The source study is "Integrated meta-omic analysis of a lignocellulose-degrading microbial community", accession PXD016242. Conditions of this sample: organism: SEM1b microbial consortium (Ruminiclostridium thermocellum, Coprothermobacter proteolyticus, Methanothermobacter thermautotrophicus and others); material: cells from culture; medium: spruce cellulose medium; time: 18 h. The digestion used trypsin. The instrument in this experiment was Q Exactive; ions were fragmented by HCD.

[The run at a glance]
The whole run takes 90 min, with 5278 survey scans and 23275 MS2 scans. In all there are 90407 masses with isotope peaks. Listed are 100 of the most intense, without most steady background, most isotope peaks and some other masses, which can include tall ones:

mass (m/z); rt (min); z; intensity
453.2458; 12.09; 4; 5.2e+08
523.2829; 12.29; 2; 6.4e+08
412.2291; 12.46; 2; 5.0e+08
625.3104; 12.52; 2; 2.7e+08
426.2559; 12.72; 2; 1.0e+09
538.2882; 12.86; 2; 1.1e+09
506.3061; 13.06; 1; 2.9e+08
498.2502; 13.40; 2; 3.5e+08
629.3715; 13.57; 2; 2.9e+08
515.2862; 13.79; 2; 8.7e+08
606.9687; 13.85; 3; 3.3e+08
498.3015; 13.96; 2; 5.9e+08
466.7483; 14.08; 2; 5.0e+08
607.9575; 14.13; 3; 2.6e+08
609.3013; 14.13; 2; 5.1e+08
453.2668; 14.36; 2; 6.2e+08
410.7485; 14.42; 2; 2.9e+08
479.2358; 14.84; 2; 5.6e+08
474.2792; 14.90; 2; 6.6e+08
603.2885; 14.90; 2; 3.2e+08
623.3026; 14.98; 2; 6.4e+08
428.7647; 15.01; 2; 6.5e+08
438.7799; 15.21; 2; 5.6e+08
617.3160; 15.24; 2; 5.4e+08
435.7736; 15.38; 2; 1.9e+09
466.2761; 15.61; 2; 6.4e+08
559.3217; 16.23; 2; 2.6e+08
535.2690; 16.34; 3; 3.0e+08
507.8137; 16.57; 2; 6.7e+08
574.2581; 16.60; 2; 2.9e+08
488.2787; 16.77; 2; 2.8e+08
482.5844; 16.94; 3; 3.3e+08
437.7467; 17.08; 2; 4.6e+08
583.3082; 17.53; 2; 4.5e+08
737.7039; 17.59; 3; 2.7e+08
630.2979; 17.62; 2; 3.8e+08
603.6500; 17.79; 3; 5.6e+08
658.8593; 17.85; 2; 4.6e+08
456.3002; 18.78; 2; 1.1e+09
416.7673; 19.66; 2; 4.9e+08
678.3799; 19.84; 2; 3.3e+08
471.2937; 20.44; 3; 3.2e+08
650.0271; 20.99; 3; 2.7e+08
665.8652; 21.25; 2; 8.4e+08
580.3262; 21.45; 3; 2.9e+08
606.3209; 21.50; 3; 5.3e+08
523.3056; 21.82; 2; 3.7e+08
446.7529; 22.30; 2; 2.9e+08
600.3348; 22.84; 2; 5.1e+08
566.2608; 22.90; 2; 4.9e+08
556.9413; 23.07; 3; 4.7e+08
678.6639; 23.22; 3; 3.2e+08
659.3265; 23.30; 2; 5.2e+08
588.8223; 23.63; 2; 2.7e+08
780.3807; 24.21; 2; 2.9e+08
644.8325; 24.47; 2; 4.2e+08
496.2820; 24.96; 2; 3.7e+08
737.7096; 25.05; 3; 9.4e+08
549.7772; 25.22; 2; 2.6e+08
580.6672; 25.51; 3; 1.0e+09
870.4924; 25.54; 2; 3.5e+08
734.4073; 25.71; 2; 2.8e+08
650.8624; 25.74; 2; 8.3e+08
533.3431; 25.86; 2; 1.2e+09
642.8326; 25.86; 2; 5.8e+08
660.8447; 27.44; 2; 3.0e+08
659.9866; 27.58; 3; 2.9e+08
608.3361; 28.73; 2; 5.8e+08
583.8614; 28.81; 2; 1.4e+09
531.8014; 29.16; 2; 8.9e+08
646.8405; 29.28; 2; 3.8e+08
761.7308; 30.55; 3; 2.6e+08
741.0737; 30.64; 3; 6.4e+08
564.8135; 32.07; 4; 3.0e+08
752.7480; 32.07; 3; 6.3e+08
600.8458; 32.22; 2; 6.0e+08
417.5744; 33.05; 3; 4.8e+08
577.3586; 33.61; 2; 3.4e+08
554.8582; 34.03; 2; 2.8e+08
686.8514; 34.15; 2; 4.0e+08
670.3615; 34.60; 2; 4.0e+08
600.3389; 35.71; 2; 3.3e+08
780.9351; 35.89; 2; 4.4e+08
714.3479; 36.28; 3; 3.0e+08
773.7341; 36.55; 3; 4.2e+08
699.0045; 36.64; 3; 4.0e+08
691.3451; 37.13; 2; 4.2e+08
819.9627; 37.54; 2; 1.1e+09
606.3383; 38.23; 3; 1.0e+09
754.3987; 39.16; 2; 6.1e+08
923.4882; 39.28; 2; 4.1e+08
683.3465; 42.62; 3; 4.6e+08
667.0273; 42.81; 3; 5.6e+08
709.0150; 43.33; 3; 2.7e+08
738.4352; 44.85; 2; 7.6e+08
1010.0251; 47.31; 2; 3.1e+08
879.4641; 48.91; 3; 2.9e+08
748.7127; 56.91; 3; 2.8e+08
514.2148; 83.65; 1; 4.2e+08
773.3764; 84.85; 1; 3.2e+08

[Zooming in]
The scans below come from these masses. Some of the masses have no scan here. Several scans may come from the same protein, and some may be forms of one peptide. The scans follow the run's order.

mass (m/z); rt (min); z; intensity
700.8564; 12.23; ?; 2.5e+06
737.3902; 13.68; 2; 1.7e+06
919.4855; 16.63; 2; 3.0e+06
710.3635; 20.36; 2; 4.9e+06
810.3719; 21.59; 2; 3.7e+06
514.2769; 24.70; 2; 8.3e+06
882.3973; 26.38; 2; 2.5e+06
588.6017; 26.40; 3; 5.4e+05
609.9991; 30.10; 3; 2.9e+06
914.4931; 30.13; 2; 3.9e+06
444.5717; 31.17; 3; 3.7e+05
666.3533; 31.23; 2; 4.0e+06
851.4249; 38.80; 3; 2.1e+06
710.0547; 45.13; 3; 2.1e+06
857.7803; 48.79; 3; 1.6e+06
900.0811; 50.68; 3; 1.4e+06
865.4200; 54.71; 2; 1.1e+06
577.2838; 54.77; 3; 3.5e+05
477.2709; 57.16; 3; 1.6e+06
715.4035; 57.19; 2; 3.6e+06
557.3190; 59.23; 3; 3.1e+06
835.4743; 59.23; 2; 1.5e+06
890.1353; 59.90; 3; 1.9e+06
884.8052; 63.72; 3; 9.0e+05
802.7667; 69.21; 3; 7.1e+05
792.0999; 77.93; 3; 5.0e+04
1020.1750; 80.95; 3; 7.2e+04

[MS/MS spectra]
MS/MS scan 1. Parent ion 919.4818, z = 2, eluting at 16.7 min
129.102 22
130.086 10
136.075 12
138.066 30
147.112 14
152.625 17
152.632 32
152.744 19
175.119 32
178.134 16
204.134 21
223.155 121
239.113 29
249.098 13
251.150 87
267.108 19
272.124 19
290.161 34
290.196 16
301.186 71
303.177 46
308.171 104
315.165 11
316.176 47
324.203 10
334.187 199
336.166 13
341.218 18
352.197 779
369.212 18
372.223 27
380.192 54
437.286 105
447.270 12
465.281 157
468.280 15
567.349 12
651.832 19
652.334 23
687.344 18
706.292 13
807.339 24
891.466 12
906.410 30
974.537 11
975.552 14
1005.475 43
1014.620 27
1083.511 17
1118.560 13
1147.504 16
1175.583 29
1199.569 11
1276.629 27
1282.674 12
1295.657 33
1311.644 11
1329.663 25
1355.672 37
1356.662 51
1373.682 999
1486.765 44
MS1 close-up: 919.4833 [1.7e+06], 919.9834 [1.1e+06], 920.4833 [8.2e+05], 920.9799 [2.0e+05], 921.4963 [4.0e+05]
Interpreted peaks: 175.12 = y(1), 706.29 = y(5), 807.34 = y(6), 906.41 = y(7), 1005.48 = y(8), 1118.56 = y(9), 1175.58 = y(10), 1276.63 = y(11), 1373.68 = y(12), 687.34 = y(12)²⁺, 1486.77 = y(13), 352.20 = b(3), 465.28 = b(4), 1355.67 = y(12)-H2O, 1356.66 = y(12)-NH3, 334.19 = b(3)-H2O, 447.27 = b(4)-H2O, 324.20 = a(3), 437.29 = a(4), 223.16 = int. HI-CO, 239.11 = int. TH, 251.15 = int. HI, 369.21 = int. IPTG, 468.28 = int. PTGIV, 567.35 = int. PTGIVV
Match: LTHIPTGIVVTC(cam)QNER - 0.99
Protein: Peptide chain release factor 2 (prfB, L7VLT0, Thermoclostridium stercorarium)

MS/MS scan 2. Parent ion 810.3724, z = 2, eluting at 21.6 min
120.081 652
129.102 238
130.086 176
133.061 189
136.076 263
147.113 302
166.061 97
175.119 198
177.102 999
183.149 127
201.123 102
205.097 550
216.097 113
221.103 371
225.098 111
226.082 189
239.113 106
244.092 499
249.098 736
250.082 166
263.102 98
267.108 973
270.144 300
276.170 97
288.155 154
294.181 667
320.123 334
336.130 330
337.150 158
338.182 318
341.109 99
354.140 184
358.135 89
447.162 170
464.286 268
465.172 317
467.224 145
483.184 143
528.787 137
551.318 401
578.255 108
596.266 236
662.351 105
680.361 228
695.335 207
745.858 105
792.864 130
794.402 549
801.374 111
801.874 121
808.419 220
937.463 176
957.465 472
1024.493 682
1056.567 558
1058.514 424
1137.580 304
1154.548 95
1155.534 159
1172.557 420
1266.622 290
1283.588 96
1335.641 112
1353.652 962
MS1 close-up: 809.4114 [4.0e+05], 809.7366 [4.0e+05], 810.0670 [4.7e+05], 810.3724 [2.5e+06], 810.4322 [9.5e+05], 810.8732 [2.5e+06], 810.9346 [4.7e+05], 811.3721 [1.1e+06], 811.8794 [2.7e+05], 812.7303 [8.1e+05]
Interpreted peaks: 147.11 = y(1), 294.18 = y(2), 464.29 = y(4), 551.32 = y(5), 680.36 = y(6), 794.40 = y(7), 957.47 = y(8), 1058.51 = y(9), 1172.56 = y(10), 205.10 = b(2), 320.12 = b(3), 129.10 = y(1)-H2O, 130.09 = y(1)-NH3, 276.17 = y(2)-H2O, 662.35 = y(6)-H2O, 1154.55 = y(10)-H2O, 1155.53 = y(10)-NH3, 1283.59 = y(11)-NH3, 177.10 = a(2), 358.14 = int. DQN, 120.08 = imm(F), 136.08 = imm(Y)
Match: GFDQNTYNESGIFK - 0.99
Protein: Type II secretion system protein E (Cthe_1107, A3DEG0, Acetivibrio thermocellus)

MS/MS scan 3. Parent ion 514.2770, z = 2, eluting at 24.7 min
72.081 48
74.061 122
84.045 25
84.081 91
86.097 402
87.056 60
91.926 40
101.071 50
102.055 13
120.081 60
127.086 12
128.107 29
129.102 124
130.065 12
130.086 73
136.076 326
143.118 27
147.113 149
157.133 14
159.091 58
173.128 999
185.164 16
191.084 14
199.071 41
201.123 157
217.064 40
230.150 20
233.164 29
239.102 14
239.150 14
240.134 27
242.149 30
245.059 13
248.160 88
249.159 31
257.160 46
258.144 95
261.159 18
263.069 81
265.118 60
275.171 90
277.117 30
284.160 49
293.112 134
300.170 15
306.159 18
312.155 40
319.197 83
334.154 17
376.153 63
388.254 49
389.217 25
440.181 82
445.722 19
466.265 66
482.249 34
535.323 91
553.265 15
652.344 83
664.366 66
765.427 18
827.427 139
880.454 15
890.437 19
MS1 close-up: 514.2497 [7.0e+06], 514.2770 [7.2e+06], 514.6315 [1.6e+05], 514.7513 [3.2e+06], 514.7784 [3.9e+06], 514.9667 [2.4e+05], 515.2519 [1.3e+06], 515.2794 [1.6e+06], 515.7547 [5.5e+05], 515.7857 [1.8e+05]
Interpreted peaks: 147.11 = y(1), 275.17 = y(2), 388.25 = y(3), 535.32 = y(4), 664.37 = y(5), 827.43 = y(6), 201.12 = b(2), 129.10 = y(1)-H2O, 130.09 = y(1)-NH3, 257.16 = y(2)-H2O, 258.14 = y(2)-NH3, 173.13 = a(2), 233.16 = int. FL-CO, 242.15 = int. LQ, 261.16 = int. FL, 265.12 = int. YE-CO, 277.12 = int. EF, 293.11 = int. YE, 389.22 = int. FLQ, 440.18 = int. YEF, 553.27 = int. LYEF, 84.05 = imm(E-H2O), 84.08 = imm(K-NH3), 86.10 = imm(L/I), 101.07 = imm(Q), 102.06 = imm(E), 120.08 = imm(F), 136.08 = imm(Y)
Match: SLYEFLQK - 0.99
Protein: Type II secretion system protein E (Cthe_1107, A3DEG0, Acetivibrio thermocellus)
Another precursor seems to contribute: M(ox)DLWFATK/2 at m/z 514.25, with 248.16 = y(2), 263.07 = b(2), 319.20 = y(3), 376.15 = b(3), 466.27 = y(4), 652.34 = y(5), 765.43 = y(6), 880.45 = y(7)

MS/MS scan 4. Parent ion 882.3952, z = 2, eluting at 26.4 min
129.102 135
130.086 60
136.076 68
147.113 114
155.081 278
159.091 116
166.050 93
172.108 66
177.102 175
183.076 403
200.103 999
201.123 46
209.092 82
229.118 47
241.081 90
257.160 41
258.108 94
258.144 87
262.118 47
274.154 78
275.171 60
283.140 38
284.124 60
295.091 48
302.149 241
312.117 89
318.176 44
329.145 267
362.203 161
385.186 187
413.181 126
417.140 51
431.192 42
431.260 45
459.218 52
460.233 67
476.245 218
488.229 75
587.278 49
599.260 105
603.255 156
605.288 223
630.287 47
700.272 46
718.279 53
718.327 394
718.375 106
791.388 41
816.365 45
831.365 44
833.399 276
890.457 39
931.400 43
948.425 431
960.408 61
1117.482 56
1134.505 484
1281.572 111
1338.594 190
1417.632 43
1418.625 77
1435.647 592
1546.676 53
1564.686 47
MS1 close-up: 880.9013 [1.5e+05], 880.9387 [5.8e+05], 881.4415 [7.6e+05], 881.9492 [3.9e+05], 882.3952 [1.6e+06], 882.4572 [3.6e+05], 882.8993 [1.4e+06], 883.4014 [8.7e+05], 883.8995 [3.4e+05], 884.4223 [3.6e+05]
Interpreted peaks: 147.11 = y(1), 275.17 = y(2), 362.20 = y(3), 476.25 = y(4), 605.29 = y(5), 718.38 = y(6), 833.40 = y(7), 948.43 = y(8), 1134.51 = y(9), 1281.57 = y(10), 1338.59 = y(11), 1435.65 = y(12), 718.33 = y(12)²⁺, 1564.69 = y(13), 200.10 = b(2), 329.15 = b(3), 630.29 = b(6), 816.37 = b(7), 931.40 = b(8), 129.10 = y(1)-H2O, 130.09 = y(1)-NH3, 257.16 = y(2)-H2O, 258.14 = y(2)-NH3, 459.22 = y(4)-NH3, 587.28 = y(5)-H2O, 1117.48 = y(9)-NH3, 1417.63 = y(12)-H2O, 1418.63 = y(12)-NH3, 1546.68 = y(13)-H2O, 183.08 = b(2)-NH3, 312.12 = b(3)-NH3, 172.11 = a(2), 155.08 = int. PG, 201.12 = int. DI-CO, 229.12 = int. DI, 258.11 = int. QE, 284.12 = int. EPG, 302.15 = int. PGF, 417.14 = int. WDD, 431.19 = int. EPGF, 488.23 = int. PGFW, 603.26 = int. PGFWD, 718.28 = int. PGFWDD, 159.09 = imm(W)
Match: AQEPGFWDDIENSQK - 0.99
Protein: Peptide chain release factor 2 (prfB, L7VLT0, Thermoclostridium stercorarium)

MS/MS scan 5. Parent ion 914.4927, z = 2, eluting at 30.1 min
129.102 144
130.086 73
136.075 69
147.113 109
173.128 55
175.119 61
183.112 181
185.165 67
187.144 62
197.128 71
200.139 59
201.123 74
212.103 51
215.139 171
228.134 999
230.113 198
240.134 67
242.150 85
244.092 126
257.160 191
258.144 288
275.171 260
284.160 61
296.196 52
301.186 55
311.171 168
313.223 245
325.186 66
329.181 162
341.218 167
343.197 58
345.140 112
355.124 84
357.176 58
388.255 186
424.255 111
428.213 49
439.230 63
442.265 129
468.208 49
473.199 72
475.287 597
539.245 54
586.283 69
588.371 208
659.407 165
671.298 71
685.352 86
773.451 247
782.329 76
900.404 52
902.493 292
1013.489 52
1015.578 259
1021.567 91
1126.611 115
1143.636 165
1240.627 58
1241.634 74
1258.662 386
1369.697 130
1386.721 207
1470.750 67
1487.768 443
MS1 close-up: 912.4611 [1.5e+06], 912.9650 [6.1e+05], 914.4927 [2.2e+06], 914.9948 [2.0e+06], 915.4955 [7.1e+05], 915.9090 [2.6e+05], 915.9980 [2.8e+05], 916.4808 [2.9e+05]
Interpreted peaks: 147.11 = y(1), 275.17 = y(2), 388.26 = y(3), 475.29 = y(4), 588.37 = y(5), 659.41 = y(6), 773.45 = y(7), 902.49 = y(8), 1015.58 = y(9), 1143.64 = y(10), 1258.66 = y(11), 1386.72 = y(12), 1487.77 = y(13), 228.13 = b(3), 341.22 = b(4), 442.27 = b(5), 685.35 = b(7), 129.10 = y(1)-H2O, 130.09 = y(1)-NH3, 257.16 = y(2)-H2O, 258.14 = y(2)-NH3, 1126.61 = y(10)-NH3, 1241.63 = y(11)-NH3, 1369.70 = y(12)-NH3, 1470.75 = y(13)-NH3, 424.26 = b(5)-H2O, 200.14 = a(3), 313.22 = a(4), 173.13 = int. LS-CO, 183.11 = int. LS-H2O, 187.14 = int. IT-CO, 197.13 = int. IT-H2O, 201.12 = int. LS, 212.10 = int. TQ-H2O, 215.14 = int. IT, 230.11 = int. TQ, 242.15 = int. QL, 244.09 = int. QD, 311.17 = int. SIQ-H2O, 325.19 = int. ITQ-H2O, 329.18 = int. SIQ, 343.20 = int. ITQ, 345.14 = int. TQD, 357.18 = int. DQL, 428.21 = int. LENA, 473.20 = int. TQDQ
Match: AGVITQDQLENALSIQK - 0.99
Protein: Type II secretion system protein E (Cthe_1107, A3DEG0, Acetivibrio thermocellus)

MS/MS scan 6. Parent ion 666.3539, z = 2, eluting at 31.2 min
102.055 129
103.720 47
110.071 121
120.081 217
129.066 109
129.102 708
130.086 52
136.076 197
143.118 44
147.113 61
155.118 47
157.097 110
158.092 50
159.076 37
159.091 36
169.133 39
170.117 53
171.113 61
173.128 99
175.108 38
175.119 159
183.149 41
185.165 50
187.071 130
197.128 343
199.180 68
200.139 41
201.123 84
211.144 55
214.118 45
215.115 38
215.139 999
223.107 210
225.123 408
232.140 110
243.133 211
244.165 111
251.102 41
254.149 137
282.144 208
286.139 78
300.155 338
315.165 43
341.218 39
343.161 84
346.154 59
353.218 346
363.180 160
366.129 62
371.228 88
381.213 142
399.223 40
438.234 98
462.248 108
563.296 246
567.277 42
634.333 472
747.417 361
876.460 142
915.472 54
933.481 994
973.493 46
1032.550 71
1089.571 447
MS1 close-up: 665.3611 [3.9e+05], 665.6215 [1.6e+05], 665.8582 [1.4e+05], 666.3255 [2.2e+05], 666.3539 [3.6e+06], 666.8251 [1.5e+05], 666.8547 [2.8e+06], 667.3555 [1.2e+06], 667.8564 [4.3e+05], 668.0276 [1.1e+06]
Interpreted peaks: 175.12 = y(1), 232.14 = y(2), 363.18 = y(3), 462.25 = y(4), 563.30 = y(5), 634.33 = y(6), 747.42 = y(7), 876.46 = y(8), 933.48 = y(9), 1032.55 = y(10), 1089.57 = y(11), 243.13 = b(2), 300.16 = b(3), 399.22 = b(4), 158.09 = y(1)-NH3, 215.12 = y(2)-NH3, 346.15 = y(3)-NH3, 915.47 = y(9)-H2O, 225.12 = b(2)-H2O, 282.14 = b(3)-H2O, 381.21 = b(4)-H2O, 438.23 = b(5)-H2O, 567.28 = b(6)-H2O, 102.06 = a(1), 215.14 = a(2), 371.23 = a(4), 129.10 = int. GV-CO, 143.12 = int. IG-CO, 157.10 = int. GV, 159.08 = int. GE-CO, 171.11 = int. IG, 173.13 = int. TV-CO, 187.07 = int. GE, 201.12 = int. TV, 214.12 = int. GVG, 286.14 = int. VGE, 343.16 = int. GVGE
Match: EIGVGEIATVMGR - 0.99
Protein: 2,3-bisphosphoglycerate-independent phosphoglycerate mutase (gpmI, A3DBQ2, Acetivibrio thermocellus)

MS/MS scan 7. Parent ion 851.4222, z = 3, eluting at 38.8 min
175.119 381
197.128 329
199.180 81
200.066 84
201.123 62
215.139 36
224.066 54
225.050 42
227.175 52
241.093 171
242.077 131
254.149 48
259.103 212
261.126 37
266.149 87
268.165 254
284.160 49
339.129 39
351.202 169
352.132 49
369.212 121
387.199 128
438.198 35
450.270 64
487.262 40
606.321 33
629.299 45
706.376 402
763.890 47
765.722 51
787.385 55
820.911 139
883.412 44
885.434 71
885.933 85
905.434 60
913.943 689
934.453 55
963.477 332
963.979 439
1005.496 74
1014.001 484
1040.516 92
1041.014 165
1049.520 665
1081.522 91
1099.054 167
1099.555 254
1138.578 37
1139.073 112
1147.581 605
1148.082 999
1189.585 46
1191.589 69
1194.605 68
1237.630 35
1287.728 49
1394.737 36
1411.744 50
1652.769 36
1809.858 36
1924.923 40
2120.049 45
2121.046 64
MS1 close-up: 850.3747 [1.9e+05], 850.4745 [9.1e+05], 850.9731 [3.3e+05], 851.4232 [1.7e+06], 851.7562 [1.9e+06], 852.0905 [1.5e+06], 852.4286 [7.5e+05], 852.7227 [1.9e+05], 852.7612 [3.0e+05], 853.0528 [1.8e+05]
Interpreted peaks: 175.12 = y(1), 387.20 = y(3), 606.32 = y(9)²⁺, 1411.74 = y(11), 706.38 = y(11)²⁺, 763.89 = y(12)²⁺, 820.91 = y(13)²⁺, 885.43 = y(14)²⁺, 913.94 = y(15)²⁺, 963.48 = y(16)²⁺, 1014.00 = y(17)²⁺, 1049.52 = y(18)²⁺, 1099.05 = y(19)²⁺, 1147.58 = y(20)²⁺, 259.10 = b(3), 787.39 = y(6)-NH3, 934.45 = y(7)-NH3, 1081.52 = y(8)-NH3, 1194.61 = y(9)-NH3, 1809.86 = y(15)-NH3, 905.43 = y(15)-NH3²⁺, 1005.50 = y(17)-NH3²⁺, 1040.52 = y(18)-H2O²⁺, 1041.01 = y(18)-NH3²⁺, 1138.58 = y(20)-H2O²⁺, 1139.07 = y(20)-NH3²⁺, 241.09 = b(3)-H2O, 242.08 = b(3)-NH3, 339.13 = b(4)-NH3, 438.20 = b(5)-NH3, 197.13 = int. PV, 199.18 = int. II-CO, 201.12 = int. TV, 227.18 = int. II, 266.15 = int. SPV-H2O, 268.17 = int. PVA, 284.16 = int. SPV, 369.21 = int. PVAT, 885.93 = y(14)²⁺ isotope, 963.98 = y(16)²⁺ isotope, 1099.56 = y(19)²⁺ isotope, 1148.08 = y(20)²⁺ isotope
Match: NGSPVATVGENDSIIFFNFRPDR - 0.99
Protein: 2,3-bisphosphoglycerate-independent phosphoglycerate mutase (gpmI, A3DBQ2, Acetivibrio thermocellus)

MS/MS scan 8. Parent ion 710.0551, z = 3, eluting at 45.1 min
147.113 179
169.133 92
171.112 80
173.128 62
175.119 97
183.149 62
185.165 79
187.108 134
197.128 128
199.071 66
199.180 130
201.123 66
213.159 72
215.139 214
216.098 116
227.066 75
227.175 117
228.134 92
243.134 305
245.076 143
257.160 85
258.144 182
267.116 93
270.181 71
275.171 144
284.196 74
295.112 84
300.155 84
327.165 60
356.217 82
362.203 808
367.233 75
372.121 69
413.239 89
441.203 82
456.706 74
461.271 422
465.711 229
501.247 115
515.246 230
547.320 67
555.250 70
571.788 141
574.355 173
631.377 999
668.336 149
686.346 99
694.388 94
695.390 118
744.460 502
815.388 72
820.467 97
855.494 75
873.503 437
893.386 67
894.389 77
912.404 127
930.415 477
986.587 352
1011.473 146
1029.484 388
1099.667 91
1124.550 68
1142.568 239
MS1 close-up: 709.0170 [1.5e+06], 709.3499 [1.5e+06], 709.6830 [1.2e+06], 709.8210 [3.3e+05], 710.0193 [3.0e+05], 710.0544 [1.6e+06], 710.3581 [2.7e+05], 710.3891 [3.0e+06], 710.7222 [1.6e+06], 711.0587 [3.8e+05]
Interpreted peaks: 147.11 = y(1), 275.17 = y(2), 362.20 = y(3), 461.27 = y(4), 574.36 = y(5), 631.38 = y(6), 744.46 = y(7), 873.50 = y(8), 986.59 = y(9), 1099.67 = y(10), 686.35 = b(6), 815.39 = b(7), 930.42 = b(8), 465.71 = b(8)²⁺, 1029.48 = b(9), 515.25 = b(9)²⁺, 1142.57 = b(10), 571.79 = b(10)²⁺, 257.16 = y(2)-H2O, 258.14 = y(2)-NH3, 855.49 = y(8)-H2O, 199.07 = b(2)-H2O, 555.25 = b(5)-H2O, 668.34 = b(6)-H2O, 912.40 = b(8)-H2O, 456.71 = b(8)-H2O²⁺, 1011.47 = b(9)-H2O, 1124.55 = b(10)-H2O, 171.11 = int. LG, 185.17 = int. VL-CO, 187.11 = int. VS, 199.18 = int. LL-CO, 213.16 = int. VL, 215.14 = int. IE-CO, 216.10 = int. SQ, 227.07 = int. ED-H2O, 227.18 = int. LL, 228.13 = int. NI, 243.13 = int. IE, 245.08 = int. ED, 270.18 = int. GLV, 284.20 = int. LGL, 300.16 = int. ELG, 356.22 = int. LLE, 413.24 = int. LELG
Match: ESNKNIEDVLLELGLVSQK - 0.99
Protein: Type II secretion system protein E (Cthe_1107, A3DEG0, Acetivibrio thermocellus)

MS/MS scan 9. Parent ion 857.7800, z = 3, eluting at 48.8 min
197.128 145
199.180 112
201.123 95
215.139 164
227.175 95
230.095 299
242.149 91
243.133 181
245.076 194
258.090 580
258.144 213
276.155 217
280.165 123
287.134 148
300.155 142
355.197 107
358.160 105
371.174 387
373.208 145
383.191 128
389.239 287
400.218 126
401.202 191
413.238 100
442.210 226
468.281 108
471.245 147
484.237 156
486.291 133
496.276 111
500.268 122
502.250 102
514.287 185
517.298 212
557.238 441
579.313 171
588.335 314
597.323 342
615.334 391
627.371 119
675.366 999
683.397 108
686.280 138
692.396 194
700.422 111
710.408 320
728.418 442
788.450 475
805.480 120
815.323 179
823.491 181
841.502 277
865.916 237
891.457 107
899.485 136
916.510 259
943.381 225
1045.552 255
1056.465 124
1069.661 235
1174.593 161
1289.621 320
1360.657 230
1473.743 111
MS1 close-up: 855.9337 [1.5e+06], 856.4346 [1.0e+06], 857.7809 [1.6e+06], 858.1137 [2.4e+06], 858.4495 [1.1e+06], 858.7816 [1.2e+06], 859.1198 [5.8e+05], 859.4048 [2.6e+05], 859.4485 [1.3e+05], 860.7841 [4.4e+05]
Interpreted peaks: 276.16 = y(2), 389.24 = y(3), 517.30 = y(4), 588.34 = y(5), 675.37 = y(6), 788.45 = y(7), 916.51 = y(8), 1045.55 = y(9), 1174.59 = y(10), 1289.62 = y(11), 1360.66 = y(12), 1473.74 = y(13), 865.92 = y(15)²⁺, 215.14 = b(2), 373.21 = b(4), 486.29 = b(5), 615.33 = b(6), 728.42 = b(7), 841.50 = b(8), 258.14 = y(2)-H2O, 500.27 = y(4)-NH3, 899.49 = y(8)-NH3, 197.13 = b(2)-H2O, 355.20 = b(4)-H2O, 468.28 = b(5)-H2O, 597.32 = b(6)-H2O, 710.41 = b(7)-H2O, 823.49 = b(8)-H2O, 700.42 = a(7), 199.18 = int. II-CO, 201.12 = int. IS, 227.18 = int. II, 230.10 = int. PC(cam)-CO, 242.15 = int. QI, 243.13 = int. LE, 245.08 = int. DE, 258.09 = int. PC(cam), 287.13 = int. SAQ, 300.16 = int. GLE, 371.17 = int. IPC(cam), 400.22 = int. QISA, 401.20 = int. TGLE, 413.24 = int. GLEI, 442.21 = int. PC(cam)LA, 557.24 = int. PC(cam)LAD, 686.28 = int. PC(cam)LADE
Match: LTTGLEIIPC(cam)LADEEQISAQLEK - 0.99
Protein: Type II secretion system protein E (Cthe_1107, A3DEG0, Acetivibrio thermocellus)

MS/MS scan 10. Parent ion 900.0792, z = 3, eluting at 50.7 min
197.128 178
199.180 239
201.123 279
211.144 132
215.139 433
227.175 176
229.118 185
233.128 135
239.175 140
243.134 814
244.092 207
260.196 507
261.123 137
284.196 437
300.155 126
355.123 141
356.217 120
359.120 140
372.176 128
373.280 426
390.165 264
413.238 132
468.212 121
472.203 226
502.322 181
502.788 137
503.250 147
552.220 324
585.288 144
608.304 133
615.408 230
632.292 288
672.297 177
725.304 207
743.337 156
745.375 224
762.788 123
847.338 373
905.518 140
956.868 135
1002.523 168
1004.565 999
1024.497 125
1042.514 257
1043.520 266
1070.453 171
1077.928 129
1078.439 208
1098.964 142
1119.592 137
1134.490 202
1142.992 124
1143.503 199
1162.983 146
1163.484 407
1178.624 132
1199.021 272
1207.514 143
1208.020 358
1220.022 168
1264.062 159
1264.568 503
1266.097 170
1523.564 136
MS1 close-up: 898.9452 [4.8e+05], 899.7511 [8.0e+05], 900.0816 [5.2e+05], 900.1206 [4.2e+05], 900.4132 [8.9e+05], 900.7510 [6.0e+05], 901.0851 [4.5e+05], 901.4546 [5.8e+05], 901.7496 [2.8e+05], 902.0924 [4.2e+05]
Interpreted peaks: none
Match: no peptide assigned

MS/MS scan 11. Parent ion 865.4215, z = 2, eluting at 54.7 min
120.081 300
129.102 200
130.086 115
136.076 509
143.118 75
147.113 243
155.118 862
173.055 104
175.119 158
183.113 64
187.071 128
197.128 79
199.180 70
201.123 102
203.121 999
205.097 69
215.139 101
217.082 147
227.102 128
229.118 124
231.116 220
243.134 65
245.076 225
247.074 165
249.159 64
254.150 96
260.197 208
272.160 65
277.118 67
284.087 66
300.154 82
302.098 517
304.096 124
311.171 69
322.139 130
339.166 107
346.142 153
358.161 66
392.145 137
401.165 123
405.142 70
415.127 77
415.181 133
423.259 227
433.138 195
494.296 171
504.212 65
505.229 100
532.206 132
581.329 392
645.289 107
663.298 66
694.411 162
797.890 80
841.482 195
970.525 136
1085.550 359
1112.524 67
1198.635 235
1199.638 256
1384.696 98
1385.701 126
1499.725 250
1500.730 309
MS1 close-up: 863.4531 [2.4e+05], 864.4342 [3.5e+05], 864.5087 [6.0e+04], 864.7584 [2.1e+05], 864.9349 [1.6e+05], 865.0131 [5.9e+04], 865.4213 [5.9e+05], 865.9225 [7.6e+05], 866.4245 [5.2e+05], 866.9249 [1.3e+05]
Interpreted peaks: 147.11 = y(1), 260.20 = y(2), 423.26 = y(3), 494.30 = y(4), 581.33 = y(5), 694.41 = y(6), 841.48 = y(7), 970.53 = y(8), 1085.55 = y(9), 1198.64 = y(10), 1384.70 = y(12), 1499.73 = y(13), 231.12 = b(2), 346.14 = b(3), 532.21 = b(5), 645.29 = b(6), 129.10 = y(1)-H2O, 130.09 = y(1)-NH3, 203.12 = a(2), 504.21 = a(5), 173.06 = int. DG, 183.11 = int. IS-H2O, 187.07 = int. GE, 201.12 = int. IS, 215.14 = int. EI-CO, 217.08 = int. DE-CO, 229.12 = int. ID, 243.13 = int. EI, 245.08 = int. DE, 247.07 = int. MD, 254.15 = int. ISA-H2O, 272.16 = int. ISA, 277.12 = int. EF, 284.09 = int. DGE-H2O, 300.15 = int. GEI, 302.10 = int. DGE, 304.10 = int. MDG, 322.14 = int. SAY, 358.16 = int. EID, 392.15 = int. DEF, 415.18 = int. DGEI, 433.14 = int. MDGE, 505.23 = int. IDEF, 120.08 = imm(F), 136.08 = imm(Y), 1199.64 = y(10) isotope, 1385.70 = y(12) isotope, 1500.73 = y(13) isotope
Match: VMDGEIDEFISAYLK - 0.99
Protein: Peptide chain release factor 2 (prfB, L7VLT0, Thermoclostridium stercorarium)

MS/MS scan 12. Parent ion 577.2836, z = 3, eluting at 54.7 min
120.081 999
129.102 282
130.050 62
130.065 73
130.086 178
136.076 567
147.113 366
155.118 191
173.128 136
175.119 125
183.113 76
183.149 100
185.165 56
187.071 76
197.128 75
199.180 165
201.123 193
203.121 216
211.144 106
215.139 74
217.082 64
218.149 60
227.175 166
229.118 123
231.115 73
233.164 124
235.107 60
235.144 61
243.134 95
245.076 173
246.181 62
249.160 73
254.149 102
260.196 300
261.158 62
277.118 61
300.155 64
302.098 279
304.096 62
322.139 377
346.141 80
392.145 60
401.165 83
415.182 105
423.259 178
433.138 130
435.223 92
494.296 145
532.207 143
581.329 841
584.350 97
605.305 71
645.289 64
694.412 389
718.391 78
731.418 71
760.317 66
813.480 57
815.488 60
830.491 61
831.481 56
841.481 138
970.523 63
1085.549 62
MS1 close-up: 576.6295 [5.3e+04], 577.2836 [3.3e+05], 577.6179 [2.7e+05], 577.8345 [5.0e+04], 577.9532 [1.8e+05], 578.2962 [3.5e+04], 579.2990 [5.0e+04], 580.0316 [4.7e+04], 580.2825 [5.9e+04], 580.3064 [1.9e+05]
Same neutral mass as scan 11, at another charge and at about the same time. Recurring here: that scan's y(2), y(3), y(4), y(5), y(6), y(7), y(8) and y(9).
Interpreted peaks: 147.11 = y(1), 260.20 = y(2), 423.26 = y(3), 494.30 = y(4), 581.33 = y(5), 694.41 = y(6), 841.48 = y(7), 970.52 = y(8), 1085.55 = y(9), 231.12 = b(2), 346.14 = b(3), 532.21 = b(5), 645.29 = b(6), 760.32 = b(7), 129.10 = y(1)-H2O, 130.09 = y(1)-NH3, 203.12 = a(2), 173.13 = int. IS-CO, 183.11 = int. IS-H2O, 187.07 = int. GE, 201.12 = int. IS, 215.14 = int. EI-CO, 217.08 = int. DE-CO, 229.12 = int. ID, 233.16 = int. FI-CO, 235.11 = int. AY, 243.13 = int. EI, 245.08 = int. DE, 261.16 = int. FI, 277.12 = int. EF, 300.16 = int. GEI, 302.10 = int. DGE, 304.10 = int. MDG, 322.14 = int. SAY, 392.15 = int. DEF, 415.18 = int. DGEI, 433.14 = int. MDGE, 435.22 = int. ISAY, 120.08 = imm(F), 136.08 = imm(Y)
Match: VMDGEIDEFISAYLK - 0.99
Protein: Peptide chain release factor 2 (prfB, L7VLT0, Thermoclostridium stercorarium)

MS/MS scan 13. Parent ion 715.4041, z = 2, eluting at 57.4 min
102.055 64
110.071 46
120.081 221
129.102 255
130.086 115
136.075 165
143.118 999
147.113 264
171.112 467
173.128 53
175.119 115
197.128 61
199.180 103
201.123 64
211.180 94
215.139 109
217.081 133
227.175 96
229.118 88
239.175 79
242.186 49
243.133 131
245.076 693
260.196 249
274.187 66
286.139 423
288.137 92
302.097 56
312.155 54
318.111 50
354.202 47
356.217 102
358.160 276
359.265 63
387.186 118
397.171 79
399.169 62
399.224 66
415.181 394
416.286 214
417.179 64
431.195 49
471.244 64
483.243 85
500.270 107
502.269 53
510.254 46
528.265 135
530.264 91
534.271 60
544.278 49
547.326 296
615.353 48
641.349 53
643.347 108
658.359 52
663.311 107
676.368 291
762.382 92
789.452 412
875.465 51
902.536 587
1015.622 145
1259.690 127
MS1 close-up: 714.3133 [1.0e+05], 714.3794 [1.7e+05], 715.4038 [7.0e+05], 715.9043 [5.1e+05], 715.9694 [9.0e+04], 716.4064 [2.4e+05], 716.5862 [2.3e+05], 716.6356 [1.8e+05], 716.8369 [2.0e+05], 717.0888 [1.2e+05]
Interpreted peaks: 147.11 = y(1), 260.20 = y(2), 359.27 = y(3), 416.29 = y(4), 547.33 = y(5), 676.37 = y(6), 789.45 = y(7), 902.54 = y(8), 1015.62 = y(9), 1259.69 = y(11), 171.11 = b(2), 286.14 = b(3), 415.18 = b(4), 528.27 = b(5), 641.35 = b(6), 129.10 = y(1)-H2O, 130.09 = y(1)-NH3, 242.19 = y(2)-H2O, 658.36 = y(6)-H2O, 397.17 = b(4)-H2O, 510.25 = b(5)-H2O, 143.12 = a(2), 387.19 = a(4), 500.27 = a(5), 199.18 = int. IL-CO, 201.12 = int. ID-CO, 215.14 = int. EI-CO, 217.08 = int. DE-CO, 227.18 = int. IL, 229.12 = int. ID, 243.13 = int. EI, 245.08 = int. DE, 288.14 = int. MGV, 318.11 = int. EMG, 356.22 = int. EIL, 358.16 = int. IDE, 417.18 = int. EMGV, 431.20 = int. LEMG, 471.24 = int. IDEI, 102.06 = imm(E)
Match: GIDEILLEMGVLK - 0.99
Protein: Type II secretion system protein E (Cthe_1107, A3DEG0, Acetivibrio thermocellus)

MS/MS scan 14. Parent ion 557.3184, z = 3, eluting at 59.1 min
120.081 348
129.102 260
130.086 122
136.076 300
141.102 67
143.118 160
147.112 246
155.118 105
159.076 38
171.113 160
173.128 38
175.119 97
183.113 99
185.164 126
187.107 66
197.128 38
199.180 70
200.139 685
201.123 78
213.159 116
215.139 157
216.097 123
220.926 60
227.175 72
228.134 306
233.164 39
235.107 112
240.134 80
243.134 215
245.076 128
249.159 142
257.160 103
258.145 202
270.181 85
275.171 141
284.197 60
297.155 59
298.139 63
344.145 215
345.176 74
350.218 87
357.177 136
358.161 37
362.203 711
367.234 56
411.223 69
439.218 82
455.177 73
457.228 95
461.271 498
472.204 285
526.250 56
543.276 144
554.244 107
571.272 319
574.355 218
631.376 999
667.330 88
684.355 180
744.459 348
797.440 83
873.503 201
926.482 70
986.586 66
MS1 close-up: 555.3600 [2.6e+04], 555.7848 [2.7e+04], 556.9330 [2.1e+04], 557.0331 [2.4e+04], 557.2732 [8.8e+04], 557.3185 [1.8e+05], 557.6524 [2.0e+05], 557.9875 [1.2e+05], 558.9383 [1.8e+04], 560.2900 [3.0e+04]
Compared with scan 8, the neutral mass is about 458.21 Da lighter. The peaks in common include that scan's y(2), y(3), y(4), y(5), y(6), y(7), y(8) and y(9). Moved by the same mass: that scan's b(6) to 228.13 (b(2) here), b(7) to 357.18 (b(3) here), b(8) to 472.20 (b(4) here), b(9) to 571.27 (b(5) here), b(10) to 684.36 (b(6) here).
Interpreted peaks: 147.11 = y(1), 275.17 = y(2), 362.20 = y(3), 461.27 = y(4), 574.36 = y(5), 631.38 = y(6), 744.46 = y(7), 873.50 = y(8), 986.59 = y(9), 228.13 = b(2), 357.18 = b(3), 472.20 = b(4), 571.27 = b(5), 684.36 = b(6), 797.44 = b(7), 926.48 = b(8), 129.10 = y(1)-H2O, 130.09 = y(1)-NH3, 257.16 = y(2)-H2O, 258.15 = y(2)-NH3, 345.18 = y(3)-NH3, 455.18 = b(4)-NH3, 554.24 = b(5)-NH3, 667.33 = b(6)-NH3, 200.14 = a(2), 543.28 = a(5), 143.12 = int. LG-CO, 171.11 = int. LG, 185.16 = int. VL-CO, 187.11 = int. VS, 199.18 = int. LL-CO, 213.16 = int. VL, 215.14 = int. IE-CO, 216.10 = int. SQ, 227.18 = int. LL, 243.13 = int. IE, 245.08 = int. ED, 270.18 = int. GLV, 284.20 = int. LGL, 344.15 = int. EDV, 358.16 = int. IED, 457.23 = int. IEDV
Match: NIEDVLLELGLVSQK - 0.99
Protein: Type II secretion system protein E (Cthe_1107, A3DEG0, Acetivibrio thermocellus)

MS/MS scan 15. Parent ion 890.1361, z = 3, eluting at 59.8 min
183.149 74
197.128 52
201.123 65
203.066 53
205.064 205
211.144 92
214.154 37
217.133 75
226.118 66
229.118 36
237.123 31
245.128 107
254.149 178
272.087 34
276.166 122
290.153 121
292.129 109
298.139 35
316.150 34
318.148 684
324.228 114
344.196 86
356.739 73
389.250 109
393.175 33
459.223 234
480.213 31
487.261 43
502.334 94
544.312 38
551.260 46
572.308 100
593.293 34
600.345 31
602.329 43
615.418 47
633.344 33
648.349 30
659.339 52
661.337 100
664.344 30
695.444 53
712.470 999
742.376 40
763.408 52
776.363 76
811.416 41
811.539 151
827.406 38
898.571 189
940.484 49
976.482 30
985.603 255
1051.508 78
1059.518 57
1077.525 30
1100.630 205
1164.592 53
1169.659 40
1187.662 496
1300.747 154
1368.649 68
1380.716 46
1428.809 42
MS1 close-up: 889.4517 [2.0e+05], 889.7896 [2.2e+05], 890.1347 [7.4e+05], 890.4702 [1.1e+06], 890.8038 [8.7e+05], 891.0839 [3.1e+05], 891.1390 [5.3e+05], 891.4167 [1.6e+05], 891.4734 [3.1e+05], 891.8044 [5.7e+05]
Interpreted peaks: 276.17 = y(2), 389.25 = y(3), 502.33 = y(4), 615.42 = y(5), 712.47 = y(6), 356.74 = y(6)²⁺, 811.54 = y(7), 898.57 = y(8), 985.60 = y(9), 1100.63 = y(10), 1187.66 = y(11), 1300.75 = y(12), 1428.81 = y(13), 205.06 = b(2), 318.15 = b(3), 661.34 = b(6), 776.36 = b(7), 976.48 = b(9), 1077.53 = b(10), 1368.65 = b(12), 695.44 = y(6)-NH3, 1169.66 = y(11)-H2O, 254.15 = b(3)-CH4SO, 1059.52 = b(10)-H2O, 290.15 = a(3), 633.34 = a(6), 183.15 = int. IP-CO, 197.13 = int. VP, 201.12 = int. LS, 203.07 = int. SD, 211.14 = int. IP, 217.13 = int. PF-CO, 229.12 = int. DL, 245.13 = int. PF, 292.13 = int. YQ, 298.14 = int. DLS-H2O, 316.15 = int. DLS, 324.23 = int. PLL, 344.20 = int. PFV, 393.18 = int. TYQ, 459.22 = int. PFVD, 572.31 = int. PFVDL, 659.34 = int. PFVDLS
Match: M(ox)GIPFVDLSTYQISDSSVPLLITR - 0.99
Protein: Type II secretion system protein E (Cthe_1107, A3DEG0, Acetivibrio thermocellus)

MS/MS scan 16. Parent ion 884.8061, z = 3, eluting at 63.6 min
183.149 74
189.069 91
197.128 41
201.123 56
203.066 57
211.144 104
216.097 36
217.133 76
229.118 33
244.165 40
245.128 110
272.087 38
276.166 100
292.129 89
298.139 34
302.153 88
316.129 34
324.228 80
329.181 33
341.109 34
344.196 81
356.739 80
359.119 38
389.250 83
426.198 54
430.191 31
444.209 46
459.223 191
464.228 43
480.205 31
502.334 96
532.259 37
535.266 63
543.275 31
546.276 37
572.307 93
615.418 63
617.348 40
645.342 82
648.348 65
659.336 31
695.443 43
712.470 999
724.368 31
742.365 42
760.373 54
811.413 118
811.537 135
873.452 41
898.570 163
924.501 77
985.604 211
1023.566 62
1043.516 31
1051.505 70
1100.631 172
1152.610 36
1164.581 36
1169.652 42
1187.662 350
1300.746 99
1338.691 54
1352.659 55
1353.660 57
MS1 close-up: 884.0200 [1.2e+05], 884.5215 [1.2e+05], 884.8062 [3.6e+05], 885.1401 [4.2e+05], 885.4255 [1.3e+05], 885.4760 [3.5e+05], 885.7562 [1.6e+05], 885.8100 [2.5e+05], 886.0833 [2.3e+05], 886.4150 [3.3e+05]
Compared with scan 15, the neutral mass is about 15.99 Da lighter. Recurring here: scan 15's y(6), y(6)²⁺, y(7), y(8), y(9), y(10), y(11) and y(12). Shifted by that mass: that scan's b(2) to 189.07, b(3) to 302.15, b(6) to 645.34, b(7) to 760.37, b(12) to 1352.66.
Interpreted peaks: 276.17 = y(2), 389.25 = y(3), 502.33 = y(4), 615.42 = y(5), 712.47 = y(6), 356.74 = y(6)²⁺, 811.54 = y(7), 898.57 = y(8), 985.60 = y(9), 1100.63 = y(10), 1187.66 = y(11), 1300.75 = y(12), 189.07 = b(2), 302.15 = b(3), 546.28 = b(5), 645.34 = b(6), 760.37 = b(7), 873.45 = b(8), 1352.66 = b(12), 695.44 = y(6)-NH3, 1169.65 = y(11)-H2O, 742.37 = b(7)-H2O, 1043.52 = b(10)-H2O, 617.35 = a(6), 183.15 = int. IP-CO, 197.13 = int. VP, 201.12 = int. LS, 203.07 = int. SD, 211.14 = int. IP, 217.13 = int. PF-CO, 229.12 = int. DL, 245.13 = int. PF, 292.13 = int. YQ, 324.23 = int. PLL, 344.20 = int. PFV, 459.22 = int. PFVD, 480.21 = int. STYQ, 572.31 = int. PFVDL, 659.34 = int. PFVDLS, 1353.66 = b(12) isotope
Match: MGIPFVDLSTYQISDSSVPLLITR - 0.99
Protein: Type II secretion system protein E (Cthe_1107, A3DEG0, Acetivibrio thermocellus)
Another precursor seems to contribute: SGAIDVIVIDSVAALVPK/2 at m/z 884.02, with 216.10 = b(3), 244.17 = y(2), 329.18 = b(4), 444.21 = b(5), 543.28 = b(6)

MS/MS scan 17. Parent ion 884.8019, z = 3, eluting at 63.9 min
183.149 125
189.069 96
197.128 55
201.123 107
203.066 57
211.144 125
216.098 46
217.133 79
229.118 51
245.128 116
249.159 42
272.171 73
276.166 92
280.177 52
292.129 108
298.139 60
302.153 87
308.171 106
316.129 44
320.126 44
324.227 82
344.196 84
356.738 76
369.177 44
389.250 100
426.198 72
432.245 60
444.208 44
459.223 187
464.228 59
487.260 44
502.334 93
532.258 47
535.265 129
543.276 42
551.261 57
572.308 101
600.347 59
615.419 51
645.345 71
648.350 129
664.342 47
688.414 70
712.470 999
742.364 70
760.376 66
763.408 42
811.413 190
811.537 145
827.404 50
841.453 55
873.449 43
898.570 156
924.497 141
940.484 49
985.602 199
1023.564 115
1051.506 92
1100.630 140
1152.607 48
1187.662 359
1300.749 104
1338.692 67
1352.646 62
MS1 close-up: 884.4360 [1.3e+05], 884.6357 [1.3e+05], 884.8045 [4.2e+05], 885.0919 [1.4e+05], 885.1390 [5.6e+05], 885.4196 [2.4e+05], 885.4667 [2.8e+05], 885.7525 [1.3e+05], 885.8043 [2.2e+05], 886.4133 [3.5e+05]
Same precursor as scan 16 and at about the same time. Shared peaks include that scan's y(6), y(6)²⁺, y(7), y(8), y(9), y(10), y(11) and y(12).
Interpreted peaks: 276.17 = y(2), 389.25 = y(3), 502.33 = y(4), 615.42 = y(5), 712.47 = y(6), 356.74 = y(6)²⁺, 811.54 = y(7), 898.57 = y(8), 985.60 = y(9), 1100.63 = y(10), 1187.66 = y(11), 1300.75 = y(12), 189.07 = b(2), 302.15 = b(3), 645.35 = b(6), 760.38 = b(7), 873.45 = b(8), 1352.65 = b(12), 742.36 = b(7)-H2O, 183.15 = int. IP-CO, 197.13 = int. VP, 201.12 = int. LS, 203.07 = int. SD, 211.14 = int. IP, 217.13 = int. PF-CO, 229.12 = int. DL, 245.13 = int. PF, 292.13 = int. YQ, 324.23 = int. PLL, 344.20 = int. PFV, 444.21 = int. QISD, 459.22 = int. PFVD, 572.31 = int. PFVDL
Match: MGIPFVDLSTYQISDSSVPLLITR - 0.99
Protein: Type II secretion system protein E (Cthe_1107, A3DEG0, Acetivibrio thermocellus)

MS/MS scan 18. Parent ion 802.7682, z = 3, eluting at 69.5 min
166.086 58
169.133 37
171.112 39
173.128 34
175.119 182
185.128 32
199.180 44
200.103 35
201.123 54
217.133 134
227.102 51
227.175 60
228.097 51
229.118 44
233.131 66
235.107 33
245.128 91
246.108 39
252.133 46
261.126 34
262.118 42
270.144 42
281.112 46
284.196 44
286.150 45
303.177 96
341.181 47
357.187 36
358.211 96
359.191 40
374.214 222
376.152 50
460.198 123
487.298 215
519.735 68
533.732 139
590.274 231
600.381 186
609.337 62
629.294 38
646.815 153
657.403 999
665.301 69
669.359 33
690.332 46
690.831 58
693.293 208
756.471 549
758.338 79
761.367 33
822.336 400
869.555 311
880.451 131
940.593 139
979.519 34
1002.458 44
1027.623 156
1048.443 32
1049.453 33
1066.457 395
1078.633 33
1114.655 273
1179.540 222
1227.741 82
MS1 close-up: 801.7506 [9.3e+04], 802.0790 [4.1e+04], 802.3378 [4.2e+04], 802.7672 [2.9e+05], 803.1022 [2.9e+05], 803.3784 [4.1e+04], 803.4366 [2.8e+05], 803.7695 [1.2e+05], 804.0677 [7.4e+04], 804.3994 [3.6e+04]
Interpreted peaks: 175.12 = y(1), 303.18 = y(2), 374.21 = y(3), 487.30 = y(4), 600.38 = y(5), 657.40 = y(6), 756.47 = y(7), 869.56 = y(8), 940.59 = y(9), 1027.62 = y(10), 1114.66 = y(11), 1227.74 = y(12), 261.13 = b(2), 376.15 = b(3), 693.29 = b(6), 822.34 = b(7), 1066.46 = b(9), 1179.54 = b(10), 286.15 = y(2)-NH3, 357.19 = y(3)-NH3, 629.29 = b(6)-CH4SO, 758.34 = b(7)-CH4SO, 1002.46 = b(9)-CH4SO, 1048.44 = b(9)-H2O, 233.13 = a(2), 665.30 = a(6), 171.11 = int. GI, 173.13 = int. LS-CO, 185.13 = int. AL, 199.18 = int. LL-CO, 200.10 = int. AQ, 201.12 = int. LS, 217.13 = int. PF-CO, 227.10 = int. EP, 227.18 = int. LL, 228.10 = int. SSA-H2O, 229.12 = int. ID, 245.13 = int. PF, 246.11 = int. SSA, 284.20 = int. ALV, 358.21 = int. PFL, 359.19 = int. LSSA, 1049.45 = b(9)-H2O isotope
Match: M(ox)IDM(ox)GIEPFLLSSALVGLIAQR - 0.90
Protein: Type II secretion system protein E (Cthe_1107, A3DEG0, Acetivibrio thermocellus)

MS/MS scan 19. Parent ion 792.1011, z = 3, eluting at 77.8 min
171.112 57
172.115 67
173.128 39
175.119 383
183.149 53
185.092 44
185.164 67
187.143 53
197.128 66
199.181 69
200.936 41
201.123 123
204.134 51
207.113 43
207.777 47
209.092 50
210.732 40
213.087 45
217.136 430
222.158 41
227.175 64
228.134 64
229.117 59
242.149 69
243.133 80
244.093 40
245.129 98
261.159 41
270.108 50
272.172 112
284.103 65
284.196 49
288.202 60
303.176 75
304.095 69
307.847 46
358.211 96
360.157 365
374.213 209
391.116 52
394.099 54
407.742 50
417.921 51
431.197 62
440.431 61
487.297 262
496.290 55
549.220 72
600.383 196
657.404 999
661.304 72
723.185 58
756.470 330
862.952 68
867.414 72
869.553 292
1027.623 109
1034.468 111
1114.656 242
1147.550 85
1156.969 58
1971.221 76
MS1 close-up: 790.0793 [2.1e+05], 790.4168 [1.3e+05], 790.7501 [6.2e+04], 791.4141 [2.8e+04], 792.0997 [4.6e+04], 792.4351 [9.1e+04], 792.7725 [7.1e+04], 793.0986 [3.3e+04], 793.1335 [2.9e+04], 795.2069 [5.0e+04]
Compared with scan 18, this peptide measures about 32.00 Da lighter. Recurring here: scan 18's y(3), y(4), y(5), y(6), y(7), y(8), y(10) and y(11). Moved by the same mass: scan 18's b(6) to 661.30, b(9) to 1034.47, b(10) to 1147.55.
Interpreted peaks: 175.12 = y(1), 303.18 = y(2), 374.21 = y(3), 487.30 = y(4), 600.38 = y(5), 657.40 = y(6), 756.47 = y(7), 869.55 = y(8), 1027.62 = y(10), 1114.66 = y(11), 245.13 = b(2), 360.16 = b(3), 661.30 = b(6), 1034.47 = b(9), 1147.55 = b(10), 217.14 = a(2), 171.11 = int. GI, 173.13 = int. LS-CO, 199.18 = int. LL-CO, 201.12 = int. LS, 227.18 = int. LL, 229.12 = int. ID, 243.13 = int. IE, 261.16 = int. FL, 284.20 = int. ALV, 304.10 = int. DMG, 358.21 = int. PFL, 431.20 = int. MGIE
Match: MIDMGIEPFLLSSALVGLIAQR - 0.99
Protein: Type II secretion system protein E (Cthe_1107, A3DEG0, Acetivibrio thermocellus)

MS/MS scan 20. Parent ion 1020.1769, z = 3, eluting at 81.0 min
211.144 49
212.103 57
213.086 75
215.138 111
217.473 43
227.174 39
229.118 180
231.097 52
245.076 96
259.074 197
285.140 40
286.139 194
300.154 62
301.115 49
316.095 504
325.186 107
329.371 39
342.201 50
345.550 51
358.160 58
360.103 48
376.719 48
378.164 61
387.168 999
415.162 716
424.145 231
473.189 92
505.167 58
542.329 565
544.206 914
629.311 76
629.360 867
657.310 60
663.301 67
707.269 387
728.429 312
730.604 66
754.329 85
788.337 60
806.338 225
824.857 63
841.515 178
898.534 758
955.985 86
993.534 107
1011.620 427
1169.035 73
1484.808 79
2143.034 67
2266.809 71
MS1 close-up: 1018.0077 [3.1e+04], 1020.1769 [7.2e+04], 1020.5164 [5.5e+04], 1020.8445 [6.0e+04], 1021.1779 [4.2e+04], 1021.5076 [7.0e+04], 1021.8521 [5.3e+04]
Interpreted peaks: 542.33 = y(5), 629.36 = y(6), 728.43 = y(7), 841.52 = y(8), 898.53 = y(9), 1011.62 = y(10), 259.07 = b(2), 316.10 = b(3), 415.16 = b(4), 544.21 = b(5), 707.27 = b(6), 806.34 = b(7), 387.17 = a(4), 212.10 = int. PN, 227.17 = int. II, 229.12 = int. VE, 245.08 = int. DE, 286.14 = int. GVE, 300.15 = int. IEG, 325.19 = int. PNL, 342.20 = int. DII, 358.16 = int. DIE, 360.10 = int. DED, 378.16 = int. YVD, 473.19 = int. IDED
Match: (pyro)-QM(ox)GVEYVDIEGIEIDEDIIGLVSPNLAK - 0.90
Protein: Type II secretion system protein E (Cthe_1107, A3DEG0, Acetivibrio thermocellus)

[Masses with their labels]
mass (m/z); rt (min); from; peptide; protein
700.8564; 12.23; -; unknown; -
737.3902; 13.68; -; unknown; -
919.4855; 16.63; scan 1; LTHIPTGIVVTC(cam)QNER; prfB
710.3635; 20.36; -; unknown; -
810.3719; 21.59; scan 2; GFDQNTYNESGIFK; Type II secretion system protein E (A3DEG0)
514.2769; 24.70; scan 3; SLYEFLQK; Type II secretion system protein E (A3DEG0)
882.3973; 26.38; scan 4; AQEPGFWDDIENSQK; prfB
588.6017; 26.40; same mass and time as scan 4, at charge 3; AQEPGFWDDIENSQK; prfB
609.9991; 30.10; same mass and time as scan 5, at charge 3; AGVITQDQLENALSIQK; Type II secretion system protein E (A3DEG0)
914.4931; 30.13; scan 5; AGVITQDQLENALSIQK; Type II secretion system protein E (A3DEG0)
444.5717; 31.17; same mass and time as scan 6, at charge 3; EIGVGEIATVMGR; gpmI
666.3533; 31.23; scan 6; EIGVGEIATVMGR; gpmI
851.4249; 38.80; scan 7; NGSPVATVGENDSIIFFNFRPDR; gpmI
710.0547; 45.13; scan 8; ESNKNIEDVLLELGLVSQK; Type II secretion system protein E (A3DEG0)
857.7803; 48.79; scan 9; LTTGLEIIPC(cam)LADEEQISAQLEK; Type II secretion system protein E (A3DEG0)
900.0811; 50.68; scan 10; unknown; -
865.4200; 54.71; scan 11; VMDGEIDEFISAYLK; prfB
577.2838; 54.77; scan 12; VMDGEIDEFISAYLK; prfB
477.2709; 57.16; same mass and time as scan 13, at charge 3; GIDEILLEMGVLK; Type II secretion system protein E (A3DEG0)
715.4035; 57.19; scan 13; GIDEILLEMGVLK; Type II secretion system protein E (A3DEG0)
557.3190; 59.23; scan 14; NIEDVLLELGLVSQK; Type II secretion system protein E (A3DEG0)
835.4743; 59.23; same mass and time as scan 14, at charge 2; NIEDVLLELGLVSQK; Type II secretion system protein E (A3DEG0)
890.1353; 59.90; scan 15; M(ox)GIPFVDLSTYQISDSSVPLLITR; Type II secretion system protein E (A3DEG0)
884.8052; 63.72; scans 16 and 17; MGIPFVDLSTYQISDSSVPLLITR; Type II secretion system protein E (A3DEG0)
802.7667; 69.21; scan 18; M(ox)IDM(ox)GIEPFLLSSALVGLIAQR; Type II secretion system protein E (A3DEG0)
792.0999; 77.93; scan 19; MIDMGIEPFLLSSALVGLIAQR; Type II secretion system protein E (A3DEG0)
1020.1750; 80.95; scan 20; (pyro)-QM(ox)GVEYVDIEGIEIDEDIIGLVSPNLAK; Type II secretion system protein E (A3DEG0)

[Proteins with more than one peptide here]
- Scans 1, 4, 11 and 12: 3 peptides of Peptide chain release factor 2 (prfB, L7VLT0, Thermoclostridium stercorarium). These scans cover residues 12-26, 234-249 and 320-334 of its 339 residues.
- Scans 2, 3, 5, 8, 9, 13, 14, 15, 16, 17, 18, 19 and 20: 10 peptides of Type II secretion system protein E (Cthe_1107, A3DEG0, Acetivibrio thermocellus). These scans cover residues 8-20, 33-51, 61-84, 201-214, 224-240, 260-295, 327-349 and 652-673 of its 787 residues.
- Scans 6 and 7: 2 peptides of 2,3-bisphosphoglycerate-independent phosphoglycerate mutase (gpmI, A3DBQ2, Acetivibrio thermocellus). These scans cover residues 173-185 and 241-263 of its 511 residues.